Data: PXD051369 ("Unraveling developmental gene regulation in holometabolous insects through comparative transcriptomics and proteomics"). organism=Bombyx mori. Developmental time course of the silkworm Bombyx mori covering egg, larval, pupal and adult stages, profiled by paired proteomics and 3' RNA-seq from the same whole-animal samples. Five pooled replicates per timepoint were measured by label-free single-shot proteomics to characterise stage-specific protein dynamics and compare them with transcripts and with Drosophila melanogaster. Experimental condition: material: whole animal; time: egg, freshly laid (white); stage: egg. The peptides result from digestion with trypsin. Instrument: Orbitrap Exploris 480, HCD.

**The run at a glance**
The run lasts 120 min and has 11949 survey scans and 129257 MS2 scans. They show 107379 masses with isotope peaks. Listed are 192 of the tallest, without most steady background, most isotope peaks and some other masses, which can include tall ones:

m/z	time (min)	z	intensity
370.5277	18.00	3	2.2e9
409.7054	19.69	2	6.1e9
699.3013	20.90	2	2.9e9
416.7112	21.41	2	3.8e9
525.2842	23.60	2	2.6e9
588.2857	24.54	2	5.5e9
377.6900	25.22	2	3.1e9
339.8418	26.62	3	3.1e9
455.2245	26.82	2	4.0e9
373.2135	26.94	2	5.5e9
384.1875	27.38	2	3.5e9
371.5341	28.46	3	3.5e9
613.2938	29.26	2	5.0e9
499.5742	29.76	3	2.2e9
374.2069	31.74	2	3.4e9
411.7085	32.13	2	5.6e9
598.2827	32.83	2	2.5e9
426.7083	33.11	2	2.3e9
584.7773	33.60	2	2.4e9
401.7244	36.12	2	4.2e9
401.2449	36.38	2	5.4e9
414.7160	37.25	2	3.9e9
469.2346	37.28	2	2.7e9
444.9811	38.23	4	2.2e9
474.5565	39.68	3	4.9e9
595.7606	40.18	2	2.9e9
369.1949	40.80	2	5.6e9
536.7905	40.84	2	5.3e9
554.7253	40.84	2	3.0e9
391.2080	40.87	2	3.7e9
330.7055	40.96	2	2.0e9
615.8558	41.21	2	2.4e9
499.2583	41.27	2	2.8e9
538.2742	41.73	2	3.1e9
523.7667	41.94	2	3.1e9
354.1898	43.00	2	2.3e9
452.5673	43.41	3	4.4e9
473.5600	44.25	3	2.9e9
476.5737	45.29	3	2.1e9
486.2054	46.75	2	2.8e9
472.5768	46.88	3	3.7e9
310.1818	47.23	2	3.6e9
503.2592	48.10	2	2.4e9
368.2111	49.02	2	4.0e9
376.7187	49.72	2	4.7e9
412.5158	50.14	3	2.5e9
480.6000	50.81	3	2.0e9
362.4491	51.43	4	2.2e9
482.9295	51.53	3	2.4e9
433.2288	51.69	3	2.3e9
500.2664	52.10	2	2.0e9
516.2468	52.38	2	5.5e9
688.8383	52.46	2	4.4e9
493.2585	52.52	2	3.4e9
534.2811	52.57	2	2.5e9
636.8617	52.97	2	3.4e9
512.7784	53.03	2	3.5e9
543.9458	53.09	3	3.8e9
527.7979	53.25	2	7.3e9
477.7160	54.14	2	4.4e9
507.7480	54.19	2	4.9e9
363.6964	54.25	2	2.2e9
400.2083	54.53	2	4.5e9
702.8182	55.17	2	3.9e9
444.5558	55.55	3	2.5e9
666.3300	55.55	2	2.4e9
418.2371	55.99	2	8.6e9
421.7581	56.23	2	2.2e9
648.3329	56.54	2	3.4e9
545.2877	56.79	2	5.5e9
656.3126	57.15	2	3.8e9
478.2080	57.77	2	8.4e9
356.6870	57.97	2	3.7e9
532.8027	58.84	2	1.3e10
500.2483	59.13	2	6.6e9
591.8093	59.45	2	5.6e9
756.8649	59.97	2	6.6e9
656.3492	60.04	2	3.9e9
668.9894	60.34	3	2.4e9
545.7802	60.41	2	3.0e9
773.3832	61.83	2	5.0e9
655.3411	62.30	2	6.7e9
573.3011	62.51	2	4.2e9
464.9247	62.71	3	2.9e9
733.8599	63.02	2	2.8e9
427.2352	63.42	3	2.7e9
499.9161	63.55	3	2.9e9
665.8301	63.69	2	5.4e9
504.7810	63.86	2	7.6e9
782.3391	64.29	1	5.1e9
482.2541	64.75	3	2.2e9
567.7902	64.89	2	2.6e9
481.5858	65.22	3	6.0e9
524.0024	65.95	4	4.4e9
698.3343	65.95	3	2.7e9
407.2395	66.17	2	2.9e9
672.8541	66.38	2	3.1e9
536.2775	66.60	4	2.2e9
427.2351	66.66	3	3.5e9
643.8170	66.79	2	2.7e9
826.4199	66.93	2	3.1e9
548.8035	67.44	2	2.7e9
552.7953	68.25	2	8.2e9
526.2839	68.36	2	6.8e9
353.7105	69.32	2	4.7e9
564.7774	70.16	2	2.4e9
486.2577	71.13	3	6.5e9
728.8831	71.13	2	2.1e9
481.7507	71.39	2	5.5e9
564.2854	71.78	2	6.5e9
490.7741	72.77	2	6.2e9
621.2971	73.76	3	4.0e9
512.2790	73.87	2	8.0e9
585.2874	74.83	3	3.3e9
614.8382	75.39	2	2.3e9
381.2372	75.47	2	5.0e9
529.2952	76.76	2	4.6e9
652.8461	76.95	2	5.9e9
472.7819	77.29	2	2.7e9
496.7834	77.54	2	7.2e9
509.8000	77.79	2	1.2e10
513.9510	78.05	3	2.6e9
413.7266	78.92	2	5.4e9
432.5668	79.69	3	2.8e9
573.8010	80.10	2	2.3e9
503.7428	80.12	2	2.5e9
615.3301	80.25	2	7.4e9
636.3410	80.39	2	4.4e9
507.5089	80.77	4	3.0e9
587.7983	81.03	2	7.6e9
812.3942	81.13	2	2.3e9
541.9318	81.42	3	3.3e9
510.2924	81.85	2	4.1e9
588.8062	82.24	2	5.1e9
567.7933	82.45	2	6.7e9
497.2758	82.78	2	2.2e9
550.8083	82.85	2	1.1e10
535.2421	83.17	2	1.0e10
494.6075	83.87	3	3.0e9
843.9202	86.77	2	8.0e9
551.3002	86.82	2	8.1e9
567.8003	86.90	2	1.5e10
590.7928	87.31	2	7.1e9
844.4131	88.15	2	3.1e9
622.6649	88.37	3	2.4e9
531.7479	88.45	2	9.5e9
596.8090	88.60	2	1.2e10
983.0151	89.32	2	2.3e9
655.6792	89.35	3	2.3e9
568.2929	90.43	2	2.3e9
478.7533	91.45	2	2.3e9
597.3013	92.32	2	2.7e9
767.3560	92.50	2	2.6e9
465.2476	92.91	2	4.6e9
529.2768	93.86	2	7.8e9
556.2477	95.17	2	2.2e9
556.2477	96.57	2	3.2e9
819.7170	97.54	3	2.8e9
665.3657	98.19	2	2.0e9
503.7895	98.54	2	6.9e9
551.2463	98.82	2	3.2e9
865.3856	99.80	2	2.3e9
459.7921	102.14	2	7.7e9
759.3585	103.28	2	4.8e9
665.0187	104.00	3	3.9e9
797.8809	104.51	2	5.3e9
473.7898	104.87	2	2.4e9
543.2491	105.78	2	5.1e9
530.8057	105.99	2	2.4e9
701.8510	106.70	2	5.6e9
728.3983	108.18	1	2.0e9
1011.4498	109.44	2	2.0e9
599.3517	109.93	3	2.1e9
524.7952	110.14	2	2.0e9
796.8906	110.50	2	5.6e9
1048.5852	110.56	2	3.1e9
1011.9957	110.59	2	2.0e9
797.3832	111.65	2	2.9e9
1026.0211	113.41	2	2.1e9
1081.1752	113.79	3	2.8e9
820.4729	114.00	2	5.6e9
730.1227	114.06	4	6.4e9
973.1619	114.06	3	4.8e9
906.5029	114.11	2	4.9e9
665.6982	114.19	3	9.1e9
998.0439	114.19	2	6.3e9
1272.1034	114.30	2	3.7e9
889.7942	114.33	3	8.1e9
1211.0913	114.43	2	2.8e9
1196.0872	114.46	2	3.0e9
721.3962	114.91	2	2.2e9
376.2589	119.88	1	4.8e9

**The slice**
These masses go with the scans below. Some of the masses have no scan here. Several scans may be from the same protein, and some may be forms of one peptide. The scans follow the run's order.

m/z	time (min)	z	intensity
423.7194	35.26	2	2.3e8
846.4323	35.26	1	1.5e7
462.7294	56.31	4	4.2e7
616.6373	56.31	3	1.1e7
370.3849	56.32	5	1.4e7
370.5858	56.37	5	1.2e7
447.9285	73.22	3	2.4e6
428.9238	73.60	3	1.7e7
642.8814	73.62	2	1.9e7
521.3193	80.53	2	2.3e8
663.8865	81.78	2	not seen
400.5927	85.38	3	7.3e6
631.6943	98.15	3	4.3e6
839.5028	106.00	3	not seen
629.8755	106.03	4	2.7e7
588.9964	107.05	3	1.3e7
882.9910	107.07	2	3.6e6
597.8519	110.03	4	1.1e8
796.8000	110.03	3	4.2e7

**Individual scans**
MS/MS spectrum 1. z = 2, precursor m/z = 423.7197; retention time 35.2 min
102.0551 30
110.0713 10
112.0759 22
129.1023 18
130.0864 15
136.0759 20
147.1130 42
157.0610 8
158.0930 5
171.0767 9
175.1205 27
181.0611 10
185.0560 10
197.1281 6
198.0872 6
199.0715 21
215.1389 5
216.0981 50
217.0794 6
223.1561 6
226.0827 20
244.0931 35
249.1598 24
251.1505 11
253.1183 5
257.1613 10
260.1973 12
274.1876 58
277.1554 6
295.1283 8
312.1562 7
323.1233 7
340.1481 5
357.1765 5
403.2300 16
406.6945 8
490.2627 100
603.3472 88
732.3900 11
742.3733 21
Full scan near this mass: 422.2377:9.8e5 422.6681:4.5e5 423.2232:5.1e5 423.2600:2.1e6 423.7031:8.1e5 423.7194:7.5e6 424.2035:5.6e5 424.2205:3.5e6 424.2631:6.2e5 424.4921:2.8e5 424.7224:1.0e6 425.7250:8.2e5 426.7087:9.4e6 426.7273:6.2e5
Candidate sequences:
1. NELSEVR: near certain
Ion assignments: 175.1205 y1, 274.1876 y2, 403.2300 y3, 490.2627 y4, 603.3472 y5, 732.3900 y6, 244.0931 b2, 357.1765 b3, 158.0930 y1-NH3, 257.1613 y2-NH3, 226.0827 b2-H2O, 340.1481 b3-NH3, 216.0981 a2, 102.0551 immonium E

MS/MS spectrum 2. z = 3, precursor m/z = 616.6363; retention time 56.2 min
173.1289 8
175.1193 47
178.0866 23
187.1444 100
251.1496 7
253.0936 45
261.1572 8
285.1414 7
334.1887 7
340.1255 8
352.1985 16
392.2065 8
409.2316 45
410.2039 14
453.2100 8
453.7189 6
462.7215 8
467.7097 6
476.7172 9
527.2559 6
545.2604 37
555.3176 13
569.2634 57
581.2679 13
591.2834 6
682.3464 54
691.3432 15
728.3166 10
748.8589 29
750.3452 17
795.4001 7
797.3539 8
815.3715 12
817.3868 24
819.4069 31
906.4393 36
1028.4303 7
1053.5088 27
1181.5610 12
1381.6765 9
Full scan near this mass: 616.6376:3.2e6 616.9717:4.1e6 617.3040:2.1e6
Candidate sequences:
1. TIHDSLQFSHLC[+57.0215]PHR: near certain
Ion assignments: 175.1193 y1, 409.2316 y3, 569.2634 y4, 682.3464 y5, 819.4069 y6, 410.2039 y6 2+, 906.4393 y7, 453.7189 y7 2+, 1053.5088 y8, 527.2559 y8 2+, 1181.5610 y9, 591.2834 y9 2+, 1381.6765 y11, 691.3432 y11 2+, 748.8589 y12 2+, 817.3868 y13 2+, 545.2604 y13 3+, 352.1985 b3, 795.4001 b7, 392.2065 y3-NH3, 334.1887 b3-H2O, 187.1444 a2, 251.1496 internal-IH, 253.0936 internal-HD, 340.1255 internal-HDS, 453.2100 internal-IHDS

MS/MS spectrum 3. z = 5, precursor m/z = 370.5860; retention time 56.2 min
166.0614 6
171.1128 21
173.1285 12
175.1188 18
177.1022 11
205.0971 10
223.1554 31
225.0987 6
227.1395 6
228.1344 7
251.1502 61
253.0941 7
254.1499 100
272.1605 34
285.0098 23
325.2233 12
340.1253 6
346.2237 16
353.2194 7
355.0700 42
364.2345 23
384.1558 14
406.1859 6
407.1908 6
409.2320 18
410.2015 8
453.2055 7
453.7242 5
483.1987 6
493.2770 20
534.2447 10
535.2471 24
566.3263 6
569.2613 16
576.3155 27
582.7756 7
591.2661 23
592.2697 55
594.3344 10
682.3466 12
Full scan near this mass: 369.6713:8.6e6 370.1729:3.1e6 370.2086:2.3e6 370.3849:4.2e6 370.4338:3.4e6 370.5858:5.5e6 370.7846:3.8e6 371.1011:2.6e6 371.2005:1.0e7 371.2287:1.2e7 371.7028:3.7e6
Candidate sequences:
1. TIHDSLQFSHLC[+57.0215]PHR isolated at M+1: very likely
Ion assignments: 175.1188 y1, 409.2320 y3, 569.2613 y4, 682.3466 y5, 410.2015 y6 2+, 453.7242 y7 2+, 582.7756 y9-NH3 2+

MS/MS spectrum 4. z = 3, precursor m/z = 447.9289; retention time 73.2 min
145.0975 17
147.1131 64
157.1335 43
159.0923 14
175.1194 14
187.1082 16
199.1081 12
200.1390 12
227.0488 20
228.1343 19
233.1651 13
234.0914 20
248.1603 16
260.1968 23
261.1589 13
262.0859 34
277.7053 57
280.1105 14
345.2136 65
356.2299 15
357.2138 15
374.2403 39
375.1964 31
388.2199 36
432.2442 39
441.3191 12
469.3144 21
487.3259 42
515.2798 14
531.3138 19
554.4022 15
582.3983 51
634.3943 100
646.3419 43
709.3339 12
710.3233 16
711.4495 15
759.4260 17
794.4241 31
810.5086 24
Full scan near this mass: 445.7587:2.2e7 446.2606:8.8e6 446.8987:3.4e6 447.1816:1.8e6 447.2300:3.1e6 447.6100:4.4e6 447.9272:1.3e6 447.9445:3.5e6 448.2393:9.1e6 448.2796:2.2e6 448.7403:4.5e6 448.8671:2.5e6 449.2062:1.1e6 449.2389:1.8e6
Candidate sequences:
1. DK[+57.0215]TLIVNLPGSK: long shot
Ion assignments: 147.1131 y1, 388.2199 y4, 515.2798 b4

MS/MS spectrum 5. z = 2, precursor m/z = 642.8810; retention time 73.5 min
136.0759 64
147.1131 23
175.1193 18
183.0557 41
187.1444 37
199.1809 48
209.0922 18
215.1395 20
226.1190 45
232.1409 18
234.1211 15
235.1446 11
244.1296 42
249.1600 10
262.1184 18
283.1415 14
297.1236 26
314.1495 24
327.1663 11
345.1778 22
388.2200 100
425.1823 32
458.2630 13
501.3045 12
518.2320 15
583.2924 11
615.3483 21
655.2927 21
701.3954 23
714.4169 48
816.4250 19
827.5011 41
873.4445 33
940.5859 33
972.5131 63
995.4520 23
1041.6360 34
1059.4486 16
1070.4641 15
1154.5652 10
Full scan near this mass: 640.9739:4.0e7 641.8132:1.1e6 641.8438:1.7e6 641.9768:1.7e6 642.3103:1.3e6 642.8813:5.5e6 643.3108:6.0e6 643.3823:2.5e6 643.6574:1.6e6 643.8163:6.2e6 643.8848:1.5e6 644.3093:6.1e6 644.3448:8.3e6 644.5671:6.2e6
Candidate sequences:
1. DKTLIVNLPGSK: near certain
Ion assignments: 147.1131 y1, 388.2200 y4, 501.3045 y5, 615.3483 y6, 714.4169 y7, 827.5011 y8, 940.5859 y9, 1041.6360 y10, 244.1296 b2, 345.1778 b3, 458.2630 b4, 226.1190 b2-H2O, 327.1663 b3-H2O, 187.1444 internal-TL-CO, 215.1395 internal-TL

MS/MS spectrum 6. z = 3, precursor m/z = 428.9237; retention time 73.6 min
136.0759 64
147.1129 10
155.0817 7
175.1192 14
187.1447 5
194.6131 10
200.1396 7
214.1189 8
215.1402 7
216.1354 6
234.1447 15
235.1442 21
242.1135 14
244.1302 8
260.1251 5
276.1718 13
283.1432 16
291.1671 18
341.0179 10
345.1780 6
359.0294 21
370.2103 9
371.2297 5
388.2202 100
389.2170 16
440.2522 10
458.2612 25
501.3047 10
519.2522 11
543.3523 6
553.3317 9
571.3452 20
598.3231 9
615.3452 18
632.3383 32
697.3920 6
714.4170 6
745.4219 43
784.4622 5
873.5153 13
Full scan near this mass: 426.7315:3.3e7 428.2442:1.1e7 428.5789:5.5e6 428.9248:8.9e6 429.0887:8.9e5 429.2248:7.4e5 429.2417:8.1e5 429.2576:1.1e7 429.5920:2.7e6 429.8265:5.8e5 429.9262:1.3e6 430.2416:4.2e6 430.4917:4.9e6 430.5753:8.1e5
The same neutral mass as scan 5, at another charge and at about the same time. The peaks in common include scan 5's b2, b3, b4, y1, y4, y5, y6 and y7.
Candidate sequences:
1. DKTLIVNLPGSK: near certain
Ion assignments: 147.1129 y1, 234.1447 y2, 291.1671 y3, 388.2202 y4, 194.6131 y4 2+, 501.3047 y5, 615.3452 y6, 714.4170 y7, 244.1302 b2, 345.1780 b3, 458.2612 b4, 571.3452 b5, 784.4622 b7, 370.2103 y4-H2O, 598.3231 y6-NH3, 697.3920 y7-NH3, 440.2522 b4-H2O, 553.3317 b5-H2O, 216.1354 a2, 543.3523 a5, 155.0817 internal-PG, 187.1447 internal-TL-CO, 214.1189 internal-VN, 215.1402 internal-TL, 242.1135 internal-PGS
Likely co-fragmented peptide: VYFKILNTER (3+), giving 175.1192 y1, 519.2522 y4, 632.3383 y5, 745.4219 y6, 873.5153 y7

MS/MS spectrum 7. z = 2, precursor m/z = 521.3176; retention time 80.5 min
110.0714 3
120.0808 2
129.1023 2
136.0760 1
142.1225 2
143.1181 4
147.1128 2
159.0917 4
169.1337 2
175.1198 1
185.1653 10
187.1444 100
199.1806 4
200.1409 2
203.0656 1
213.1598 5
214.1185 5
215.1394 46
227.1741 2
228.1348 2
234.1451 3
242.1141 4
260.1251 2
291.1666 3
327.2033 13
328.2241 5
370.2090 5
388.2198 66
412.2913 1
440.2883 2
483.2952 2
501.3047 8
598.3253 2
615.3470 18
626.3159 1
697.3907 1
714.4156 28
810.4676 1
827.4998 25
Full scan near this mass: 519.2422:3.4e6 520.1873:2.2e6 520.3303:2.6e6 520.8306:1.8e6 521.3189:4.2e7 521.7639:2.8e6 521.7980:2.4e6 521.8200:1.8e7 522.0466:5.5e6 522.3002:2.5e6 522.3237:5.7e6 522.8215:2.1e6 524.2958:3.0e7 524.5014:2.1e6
Relative to scan 5, this peptide measures about 243.13 Da lighter. Recurring here: that scan's y1, y4, y5, y6, y7 and y8. Shifted by that mass: that scan's b4 to 215.1394 (b2 here).
Candidate sequences:
1. TLIVNLPGSK: near certain
Ion assignments: 147.1128 y1, 234.1451 y2, 291.1666 y3, 388.2198 y4, 501.3047 y5, 615.3470 y6, 714.4156 y7, 827.4998 y8, 215.1394 b2, 328.2241 b3, 129.1023 y1-H2O, 370.2090 y4-H2O, 483.2952 y5-H2O, 598.3253 y6-NH3, 697.3907 y7-NH3, 810.4676 y8-NH3, 187.1444 a2, 185.1653 internal-IV-CO, 199.1806 internal-LI-CO, 200.1409 internal-NL-CO, 213.1598 internal-IV, 214.1185 internal-VN, 227.1741 internal-LI, 228.1348 internal-NL, 242.1141 internal-PGS, 327.2033 internal-IVN, 440.2883 internal-LIVN

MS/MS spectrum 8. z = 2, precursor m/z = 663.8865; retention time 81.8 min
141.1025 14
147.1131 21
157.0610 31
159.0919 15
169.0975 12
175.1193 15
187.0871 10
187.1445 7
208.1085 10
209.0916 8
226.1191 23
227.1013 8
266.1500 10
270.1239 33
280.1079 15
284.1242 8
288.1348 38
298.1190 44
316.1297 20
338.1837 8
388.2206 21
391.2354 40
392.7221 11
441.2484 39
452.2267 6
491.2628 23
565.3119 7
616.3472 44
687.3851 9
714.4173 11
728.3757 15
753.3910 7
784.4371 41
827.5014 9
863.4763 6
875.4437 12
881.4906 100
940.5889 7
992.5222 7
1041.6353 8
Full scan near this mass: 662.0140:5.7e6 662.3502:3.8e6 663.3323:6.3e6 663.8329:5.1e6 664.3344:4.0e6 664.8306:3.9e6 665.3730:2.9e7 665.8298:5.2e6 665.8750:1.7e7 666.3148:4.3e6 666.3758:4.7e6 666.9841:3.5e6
Candidate sequences: no confident match

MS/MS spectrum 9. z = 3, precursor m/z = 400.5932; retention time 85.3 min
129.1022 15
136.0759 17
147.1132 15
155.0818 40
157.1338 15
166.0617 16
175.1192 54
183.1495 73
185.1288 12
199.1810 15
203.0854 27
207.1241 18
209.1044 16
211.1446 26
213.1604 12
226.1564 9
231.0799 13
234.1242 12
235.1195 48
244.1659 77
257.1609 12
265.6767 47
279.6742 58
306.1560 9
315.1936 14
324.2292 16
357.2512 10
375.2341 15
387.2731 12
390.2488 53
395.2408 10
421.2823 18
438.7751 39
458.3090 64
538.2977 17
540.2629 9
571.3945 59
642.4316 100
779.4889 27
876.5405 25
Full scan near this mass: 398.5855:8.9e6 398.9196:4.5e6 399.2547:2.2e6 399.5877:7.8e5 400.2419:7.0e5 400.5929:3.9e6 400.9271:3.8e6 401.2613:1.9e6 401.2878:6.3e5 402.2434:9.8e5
Candidate sequences:
1. PILPHAIALVR: near certain
Ion assignments: 175.1192 y1, 387.2731 y3, 458.3090 y4, 571.3945 y5, 642.4316 y6, 779.4889 y7, 390.2488 y7 2+, 876.5405 y8, 438.7751 y8 2+, 211.1446 b2, 324.2292 b3, 421.2823 b4, 279.6742 b5 2+, 315.1936 b6 2+, 257.1609 y2-NH3, 183.1495 a2, 157.1338 internal-AI-CO, 185.1288 internal-AI, 207.1241 internal-PH-CO, 209.1044 internal-HA, 213.1604 internal-LV, 235.1195 internal-PH, 306.1560 internal-PHA

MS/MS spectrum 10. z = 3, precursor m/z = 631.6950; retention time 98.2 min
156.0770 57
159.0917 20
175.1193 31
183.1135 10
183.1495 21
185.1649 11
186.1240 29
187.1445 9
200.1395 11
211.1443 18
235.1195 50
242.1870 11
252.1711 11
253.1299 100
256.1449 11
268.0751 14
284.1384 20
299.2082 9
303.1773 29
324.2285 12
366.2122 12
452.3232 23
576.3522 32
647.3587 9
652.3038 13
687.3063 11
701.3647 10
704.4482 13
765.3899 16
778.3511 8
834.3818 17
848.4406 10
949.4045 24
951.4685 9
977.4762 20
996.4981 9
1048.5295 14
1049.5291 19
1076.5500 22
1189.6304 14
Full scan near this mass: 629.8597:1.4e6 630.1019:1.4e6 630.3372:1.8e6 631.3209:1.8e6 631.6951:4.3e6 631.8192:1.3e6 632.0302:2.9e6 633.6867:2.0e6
Candidate sequences:
1. KAVLEC[+57.0215]FEVIKPILPH: near certain
Ion assignments: 156.0770 y1, 253.1299 y2, 366.2122 y3, 576.3522 y5, 704.4482 y6, 200.1395 b2, 299.2082 b3, 701.3647 b6, 848.4406 b7, 977.4762 b8, 1076.5500 b9, 1189.6304 b10, 235.1195 y2-H2O, 183.1135 b2-NH3, 183.1495 internal-PI-CO, 211.1443 internal-PI, 242.1870 internal-IK, 324.2285 internal-PIL, 452.3232 internal-IKPI

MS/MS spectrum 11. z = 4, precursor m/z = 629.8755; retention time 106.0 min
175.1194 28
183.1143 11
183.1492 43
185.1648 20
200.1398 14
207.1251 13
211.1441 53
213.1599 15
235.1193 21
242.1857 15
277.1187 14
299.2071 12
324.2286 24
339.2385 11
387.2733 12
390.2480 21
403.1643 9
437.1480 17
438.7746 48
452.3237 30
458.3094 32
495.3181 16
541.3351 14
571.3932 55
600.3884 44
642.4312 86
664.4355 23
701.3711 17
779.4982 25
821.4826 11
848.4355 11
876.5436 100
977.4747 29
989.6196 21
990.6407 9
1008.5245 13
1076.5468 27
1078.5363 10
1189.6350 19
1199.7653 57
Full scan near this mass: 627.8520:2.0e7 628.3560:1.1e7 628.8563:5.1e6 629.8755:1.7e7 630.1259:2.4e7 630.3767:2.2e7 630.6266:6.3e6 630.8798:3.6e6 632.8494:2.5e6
Compared with scan 10, the neutral mass is about 623.41 Da heavier. The peaks in common include that scan's b2, b3, b6, b7, b8, b9 and b10. Shifted by that mass: scan 10's y1 to 779.4982 (y7 here), y2 to 876.5436 (y8 here), y3 to 989.6196 (y9 here), y5 to 1199.7653 (y11 here).
Candidate sequences:
1. KAVLEC[+57.0215]FEVIKPILPHAIALVR: near certain
Ion assignments: 175.1194 y1, 387.2733 y3, 458.3094 y4, 571.3932 y5, 642.4312 y6, 779.4982 y7, 390.2480 y7 2+, 876.5436 y8, 438.7746 y8 2+, 989.6196 y9, 495.3181 y9 2+, 1199.7653 y11, 600.3884 y11 2+, 664.4355 y12 2+, 200.1398 b2, 299.2071 b3, 541.3351 b5, 701.3711 b6, 848.4355 b7, 977.4747 b8, 1076.5468 b9, 1189.6350 b10, 183.1143 b2-NH3, 183.1492 internal-PI-CO, 185.1648 internal-VL-CO, 207.1251 internal-PH-CO, 211.1441 internal-PI, 213.1599 internal-VL, 235.1193 internal-PH, 242.1857 internal-IK, 277.1187 internal-FE, 324.2286 internal-PIL, 339.2385 internal-IKP, 403.1643 internal-LEC[+57.0215], 437.1480 internal-EC[+57.0215]F, 452.3237 internal-IKPI

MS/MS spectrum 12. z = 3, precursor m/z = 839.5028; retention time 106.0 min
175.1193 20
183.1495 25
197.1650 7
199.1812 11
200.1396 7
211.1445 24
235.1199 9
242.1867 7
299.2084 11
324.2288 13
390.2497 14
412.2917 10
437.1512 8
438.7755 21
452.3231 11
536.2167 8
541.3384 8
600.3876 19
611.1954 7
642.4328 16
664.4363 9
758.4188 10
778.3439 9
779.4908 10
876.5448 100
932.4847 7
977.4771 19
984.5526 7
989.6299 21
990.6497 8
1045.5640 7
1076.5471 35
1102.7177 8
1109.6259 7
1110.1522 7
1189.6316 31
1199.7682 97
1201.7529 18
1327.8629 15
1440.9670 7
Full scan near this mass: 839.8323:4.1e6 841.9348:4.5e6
Same neutral mass as scan 11, at another charge and at about the same time. Recurring here: that scan's y7, y7 2+, y8, y8 2+, y9, y11, y11 2+ and y12 2+.
Candidate sequences:
1. KAVLEC[+57.0215]FEVIKPILPHAIALVR: very likely
Ion assignments: 175.1193 y1, 642.4328 y6, 779.4908 y7, 390.2497 y7 2+, 876.5448 y8, 438.7755 y8 2+, 989.6299 y9, 1102.7177 y10, 1199.7682 y11, 600.3876 y11 2+, 1327.8629 y12, 664.4363 y12 2+, 200.1396 b2, 299.2084 b3, 412.2917 b4, 541.3384 b5, 977.4771 b8, 1076.5471 b9, 1189.6316 b10, 183.1495 internal-PI-CO, 211.1445 internal-PI, 235.1199 internal-PH, 242.1867 internal-IK, 324.2288 internal-PIL, 437.1512 internal-EC[+57.0215]F, 452.3231 internal-IKPI, 536.2167 internal-C[+57.0215]FEV

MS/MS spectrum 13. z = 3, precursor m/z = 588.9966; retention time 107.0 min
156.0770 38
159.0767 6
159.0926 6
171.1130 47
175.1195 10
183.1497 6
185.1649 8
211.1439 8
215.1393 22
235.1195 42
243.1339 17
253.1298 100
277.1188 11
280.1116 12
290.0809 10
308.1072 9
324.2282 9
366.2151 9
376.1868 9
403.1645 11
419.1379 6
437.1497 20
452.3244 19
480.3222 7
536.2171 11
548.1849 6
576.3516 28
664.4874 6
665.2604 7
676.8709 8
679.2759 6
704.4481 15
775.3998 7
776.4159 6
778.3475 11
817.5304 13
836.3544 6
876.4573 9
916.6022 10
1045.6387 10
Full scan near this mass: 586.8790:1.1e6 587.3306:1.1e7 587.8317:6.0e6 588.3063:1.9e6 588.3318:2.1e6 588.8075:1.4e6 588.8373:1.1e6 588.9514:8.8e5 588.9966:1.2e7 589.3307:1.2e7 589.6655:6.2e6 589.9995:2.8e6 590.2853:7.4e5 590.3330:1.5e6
Relative to scan 10, the neutral mass is about 128.10 Da lighter. Recurring here: that scan's y1, y2, y3, y5 and y6. Shifted by that mass: that scan's b3 to 171.1130 (b2 here).
Candidate sequences:
1. AVLEC[+57.0215]FEVIKPILPH: near certain
Ion assignments: 156.0770 y1, 253.1298 y2, 366.2151 y3, 576.3516 y5, 704.4481 y6, 817.5304 y7, 916.6022 y8, 1045.6387 y9, 676.8709 y11 2+, 171.1130 b2, 235.1195 y2-H2O, 183.1497 internal-PI-CO, 211.1439 internal-PI, 215.1393 internal-LE-CO, 243.1339 internal-LE, 277.1188 internal-FE, 280.1116 internal-C[+57.0215]F-CO, 290.0809 internal-EC[+57.0215], 308.1072 internal-C[+57.0215]F, 324.2282 internal-PIL, 376.1868 internal-FEV, 403.1645 internal-LEC[+57.0215], 419.1379 internal-EC[+57.0215]F-H2O, 437.1497 internal-EC[+57.0215]F, 452.3244 internal-IKPI, 536.2171 internal-C[+57.0215]FEV

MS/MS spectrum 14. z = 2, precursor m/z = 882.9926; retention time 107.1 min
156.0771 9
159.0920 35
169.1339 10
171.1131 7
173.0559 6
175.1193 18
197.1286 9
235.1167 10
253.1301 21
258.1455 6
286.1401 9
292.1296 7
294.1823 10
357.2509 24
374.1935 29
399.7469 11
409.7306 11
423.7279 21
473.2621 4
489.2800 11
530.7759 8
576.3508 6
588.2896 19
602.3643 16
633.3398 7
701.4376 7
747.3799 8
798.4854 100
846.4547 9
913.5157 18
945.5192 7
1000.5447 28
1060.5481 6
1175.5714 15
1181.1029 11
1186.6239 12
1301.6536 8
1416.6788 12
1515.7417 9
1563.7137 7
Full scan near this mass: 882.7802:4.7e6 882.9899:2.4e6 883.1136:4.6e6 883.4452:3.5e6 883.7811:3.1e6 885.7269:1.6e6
The same neutral mass as scan 13, at another charge and at about the same time. Recurring here: that scan's b2, y1, y2 and y5.
Candidate sequences:
1. AVLEC[+57.0215]FEVIKPILPH: likely
Ion assignments: 156.0771 y1, 253.1301 y2, 576.3508 y5, 171.1131 b2, 235.1167 y2-H2O

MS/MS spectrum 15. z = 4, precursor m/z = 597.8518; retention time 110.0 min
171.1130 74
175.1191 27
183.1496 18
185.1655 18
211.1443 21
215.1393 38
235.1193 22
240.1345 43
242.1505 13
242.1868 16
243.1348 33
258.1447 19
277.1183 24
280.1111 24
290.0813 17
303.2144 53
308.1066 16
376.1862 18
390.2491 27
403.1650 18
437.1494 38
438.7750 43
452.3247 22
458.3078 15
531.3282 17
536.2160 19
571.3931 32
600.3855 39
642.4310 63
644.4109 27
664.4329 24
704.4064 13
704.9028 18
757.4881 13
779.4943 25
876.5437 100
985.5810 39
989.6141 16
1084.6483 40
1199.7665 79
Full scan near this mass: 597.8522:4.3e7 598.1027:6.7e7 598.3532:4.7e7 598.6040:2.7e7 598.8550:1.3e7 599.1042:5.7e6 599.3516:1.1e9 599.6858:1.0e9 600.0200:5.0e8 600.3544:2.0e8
Relative to scan 11, this peptide measures about 128.09 Da lighter. The peaks in common include that scan's y6, y7, y7 2+, y8, y8 2+, y11, y11 2+ and y12 2+. Moved by the same mass: scan 11's b3 to 171.1130 (b2 here).
Candidate sequences:
1. AVLEC[+57.0215]FEVIKPILPHAIALVR: near certain
Ion assignments: 175.1191 y1, 458.3078 y4, 571.3931 y5, 642.4310 y6, 779.4943 y7, 390.2491 y7 2+, 876.5437 y8, 438.7750 y8 2+, 1199.7665 y11, 600.3855 y11 2+, 664.4329 y12 2+, 171.1130 b2, 183.1496 internal-PI-CO, 211.1443 internal-PI, 215.1393 internal-LE-CO, 235.1193 internal-PH, 242.1868 internal-IK, 243.1348 internal-LE, 277.1183 internal-FE, 280.1111 internal-C[+57.0215]F-CO, 290.0813 internal-EC[+57.0215], 308.1066 internal-C[+57.0215]F, 376.1862 internal-FEV, 403.1650 internal-LEC[+57.0215], 437.1494 internal-EC[+57.0215]F, 452.3247 internal-IKPI, 536.2160 internal-C[+57.0215]FEV

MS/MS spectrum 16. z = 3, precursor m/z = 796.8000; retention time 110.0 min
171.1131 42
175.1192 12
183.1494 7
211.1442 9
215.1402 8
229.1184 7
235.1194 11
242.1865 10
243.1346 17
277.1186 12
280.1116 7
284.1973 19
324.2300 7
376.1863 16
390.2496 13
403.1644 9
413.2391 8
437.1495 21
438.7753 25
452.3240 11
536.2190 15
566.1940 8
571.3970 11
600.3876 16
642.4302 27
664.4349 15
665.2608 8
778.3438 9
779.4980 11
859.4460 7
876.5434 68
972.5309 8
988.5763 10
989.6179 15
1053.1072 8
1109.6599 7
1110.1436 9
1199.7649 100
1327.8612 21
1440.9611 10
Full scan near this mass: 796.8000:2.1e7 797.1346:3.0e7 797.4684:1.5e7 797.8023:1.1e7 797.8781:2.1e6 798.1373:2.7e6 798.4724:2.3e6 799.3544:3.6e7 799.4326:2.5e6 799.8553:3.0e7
The same neutral mass as scan 15, at another charge and at about the same time. Recurring here: that scan's y6, y7, y7 2+, y8, y8 2+, y11, y11 2+ and y12 2+.
Candidate sequences:
1. AVLEC[+57.0215]FEVIKPILPHAIALVR: near certain
Ion assignments: 175.1192 y1, 571.3970 y5, 642.4302 y6, 779.4980 y7, 390.2496 y7 2+, 876.5434 y8, 438.7753 y8 2+, 989.6179 y9, 1199.7649 y11, 600.3876 y11 2+, 1327.8612 y12, 664.4349 y12 2+, 1440.9611 y13, 988.5763 y17 2+, 1053.1072 y18 2+, 1109.6599 y19 2+, 171.1131 b2, 284.1973 b3, 413.2391 b4, 183.1494 internal-PI-CO, 211.1442 internal-PI, 215.1402 internal-LE-CO, 229.1184 internal-EV, 235.1194 internal-PH, 242.1865 internal-IK, 243.1346 internal-LE, 277.1186 internal-FE, 324.2300 internal-PIL, 376.1863 internal-FEV, 403.1644 internal-LEC[+57.0215], 437.1495 internal-EC[+57.0215]F, 452.3240 internal-IKPI, 536.2190 internal-C[+57.0215]FEV, 566.1940 internal-EC[+57.0215]FE

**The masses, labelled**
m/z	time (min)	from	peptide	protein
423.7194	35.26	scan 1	NELSEVR	BmGphn
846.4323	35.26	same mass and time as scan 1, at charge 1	NELSEVR	BmGphn
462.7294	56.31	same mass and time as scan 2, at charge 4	TIHDSLQFSHLC[+57.0215]PHR	BmGphn
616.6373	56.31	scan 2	TIHDSLQFSHLC[+57.0215]PHR	BmGphn
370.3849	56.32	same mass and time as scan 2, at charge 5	TIHDSLQFSHLC[+57.0215]PHR	BmGphn
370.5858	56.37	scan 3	TIHDSLQFSHLC[+57.0215]PHR isolated at M+1	BmGphn
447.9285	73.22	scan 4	DK[+57.0215]TLIVNLPGSK (only a guess)	BmGphn, if the peptide is right
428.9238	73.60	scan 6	DKTLIVNLPGSK	BmGphn
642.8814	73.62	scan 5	DKTLIVNLPGSK	BmGphn
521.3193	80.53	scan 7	TLIVNLPGSK	BmGphn
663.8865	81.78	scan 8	unassigned	-
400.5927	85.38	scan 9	PILPHAIALVR	BmGphn
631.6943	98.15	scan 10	KAVLEC[+57.0215]FEVIKPILPH	BmGphn
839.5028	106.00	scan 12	KAVLEC[+57.0215]FEVIKPILPHAIALVR	BmGphn
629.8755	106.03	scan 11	KAVLEC[+57.0215]FEVIKPILPHAIALVR	BmGphn
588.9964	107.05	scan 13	AVLEC[+57.0215]FEVIKPILPH	BmGphn
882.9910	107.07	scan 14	AVLEC[+57.0215]FEVIKPILPH (uncertain)	BmGphn, if the peptide is right
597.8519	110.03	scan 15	AVLEC[+57.0215]FEVIKPILPHAIALVR	BmGphn
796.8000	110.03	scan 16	AVLEC[+57.0215]FEVIKPILPHAIALVR	BmGphn

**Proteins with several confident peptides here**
- Scans 1, 2, 3, 5, 6, 7, 9, 10, 11, 12, 13, 15 and 16: 9 peptides of Gephyrin (BmGphn, A0A2Z6BY24). These scans cover residues 122-177 of its 616 residues. Scans 4 and 14 may belong here too.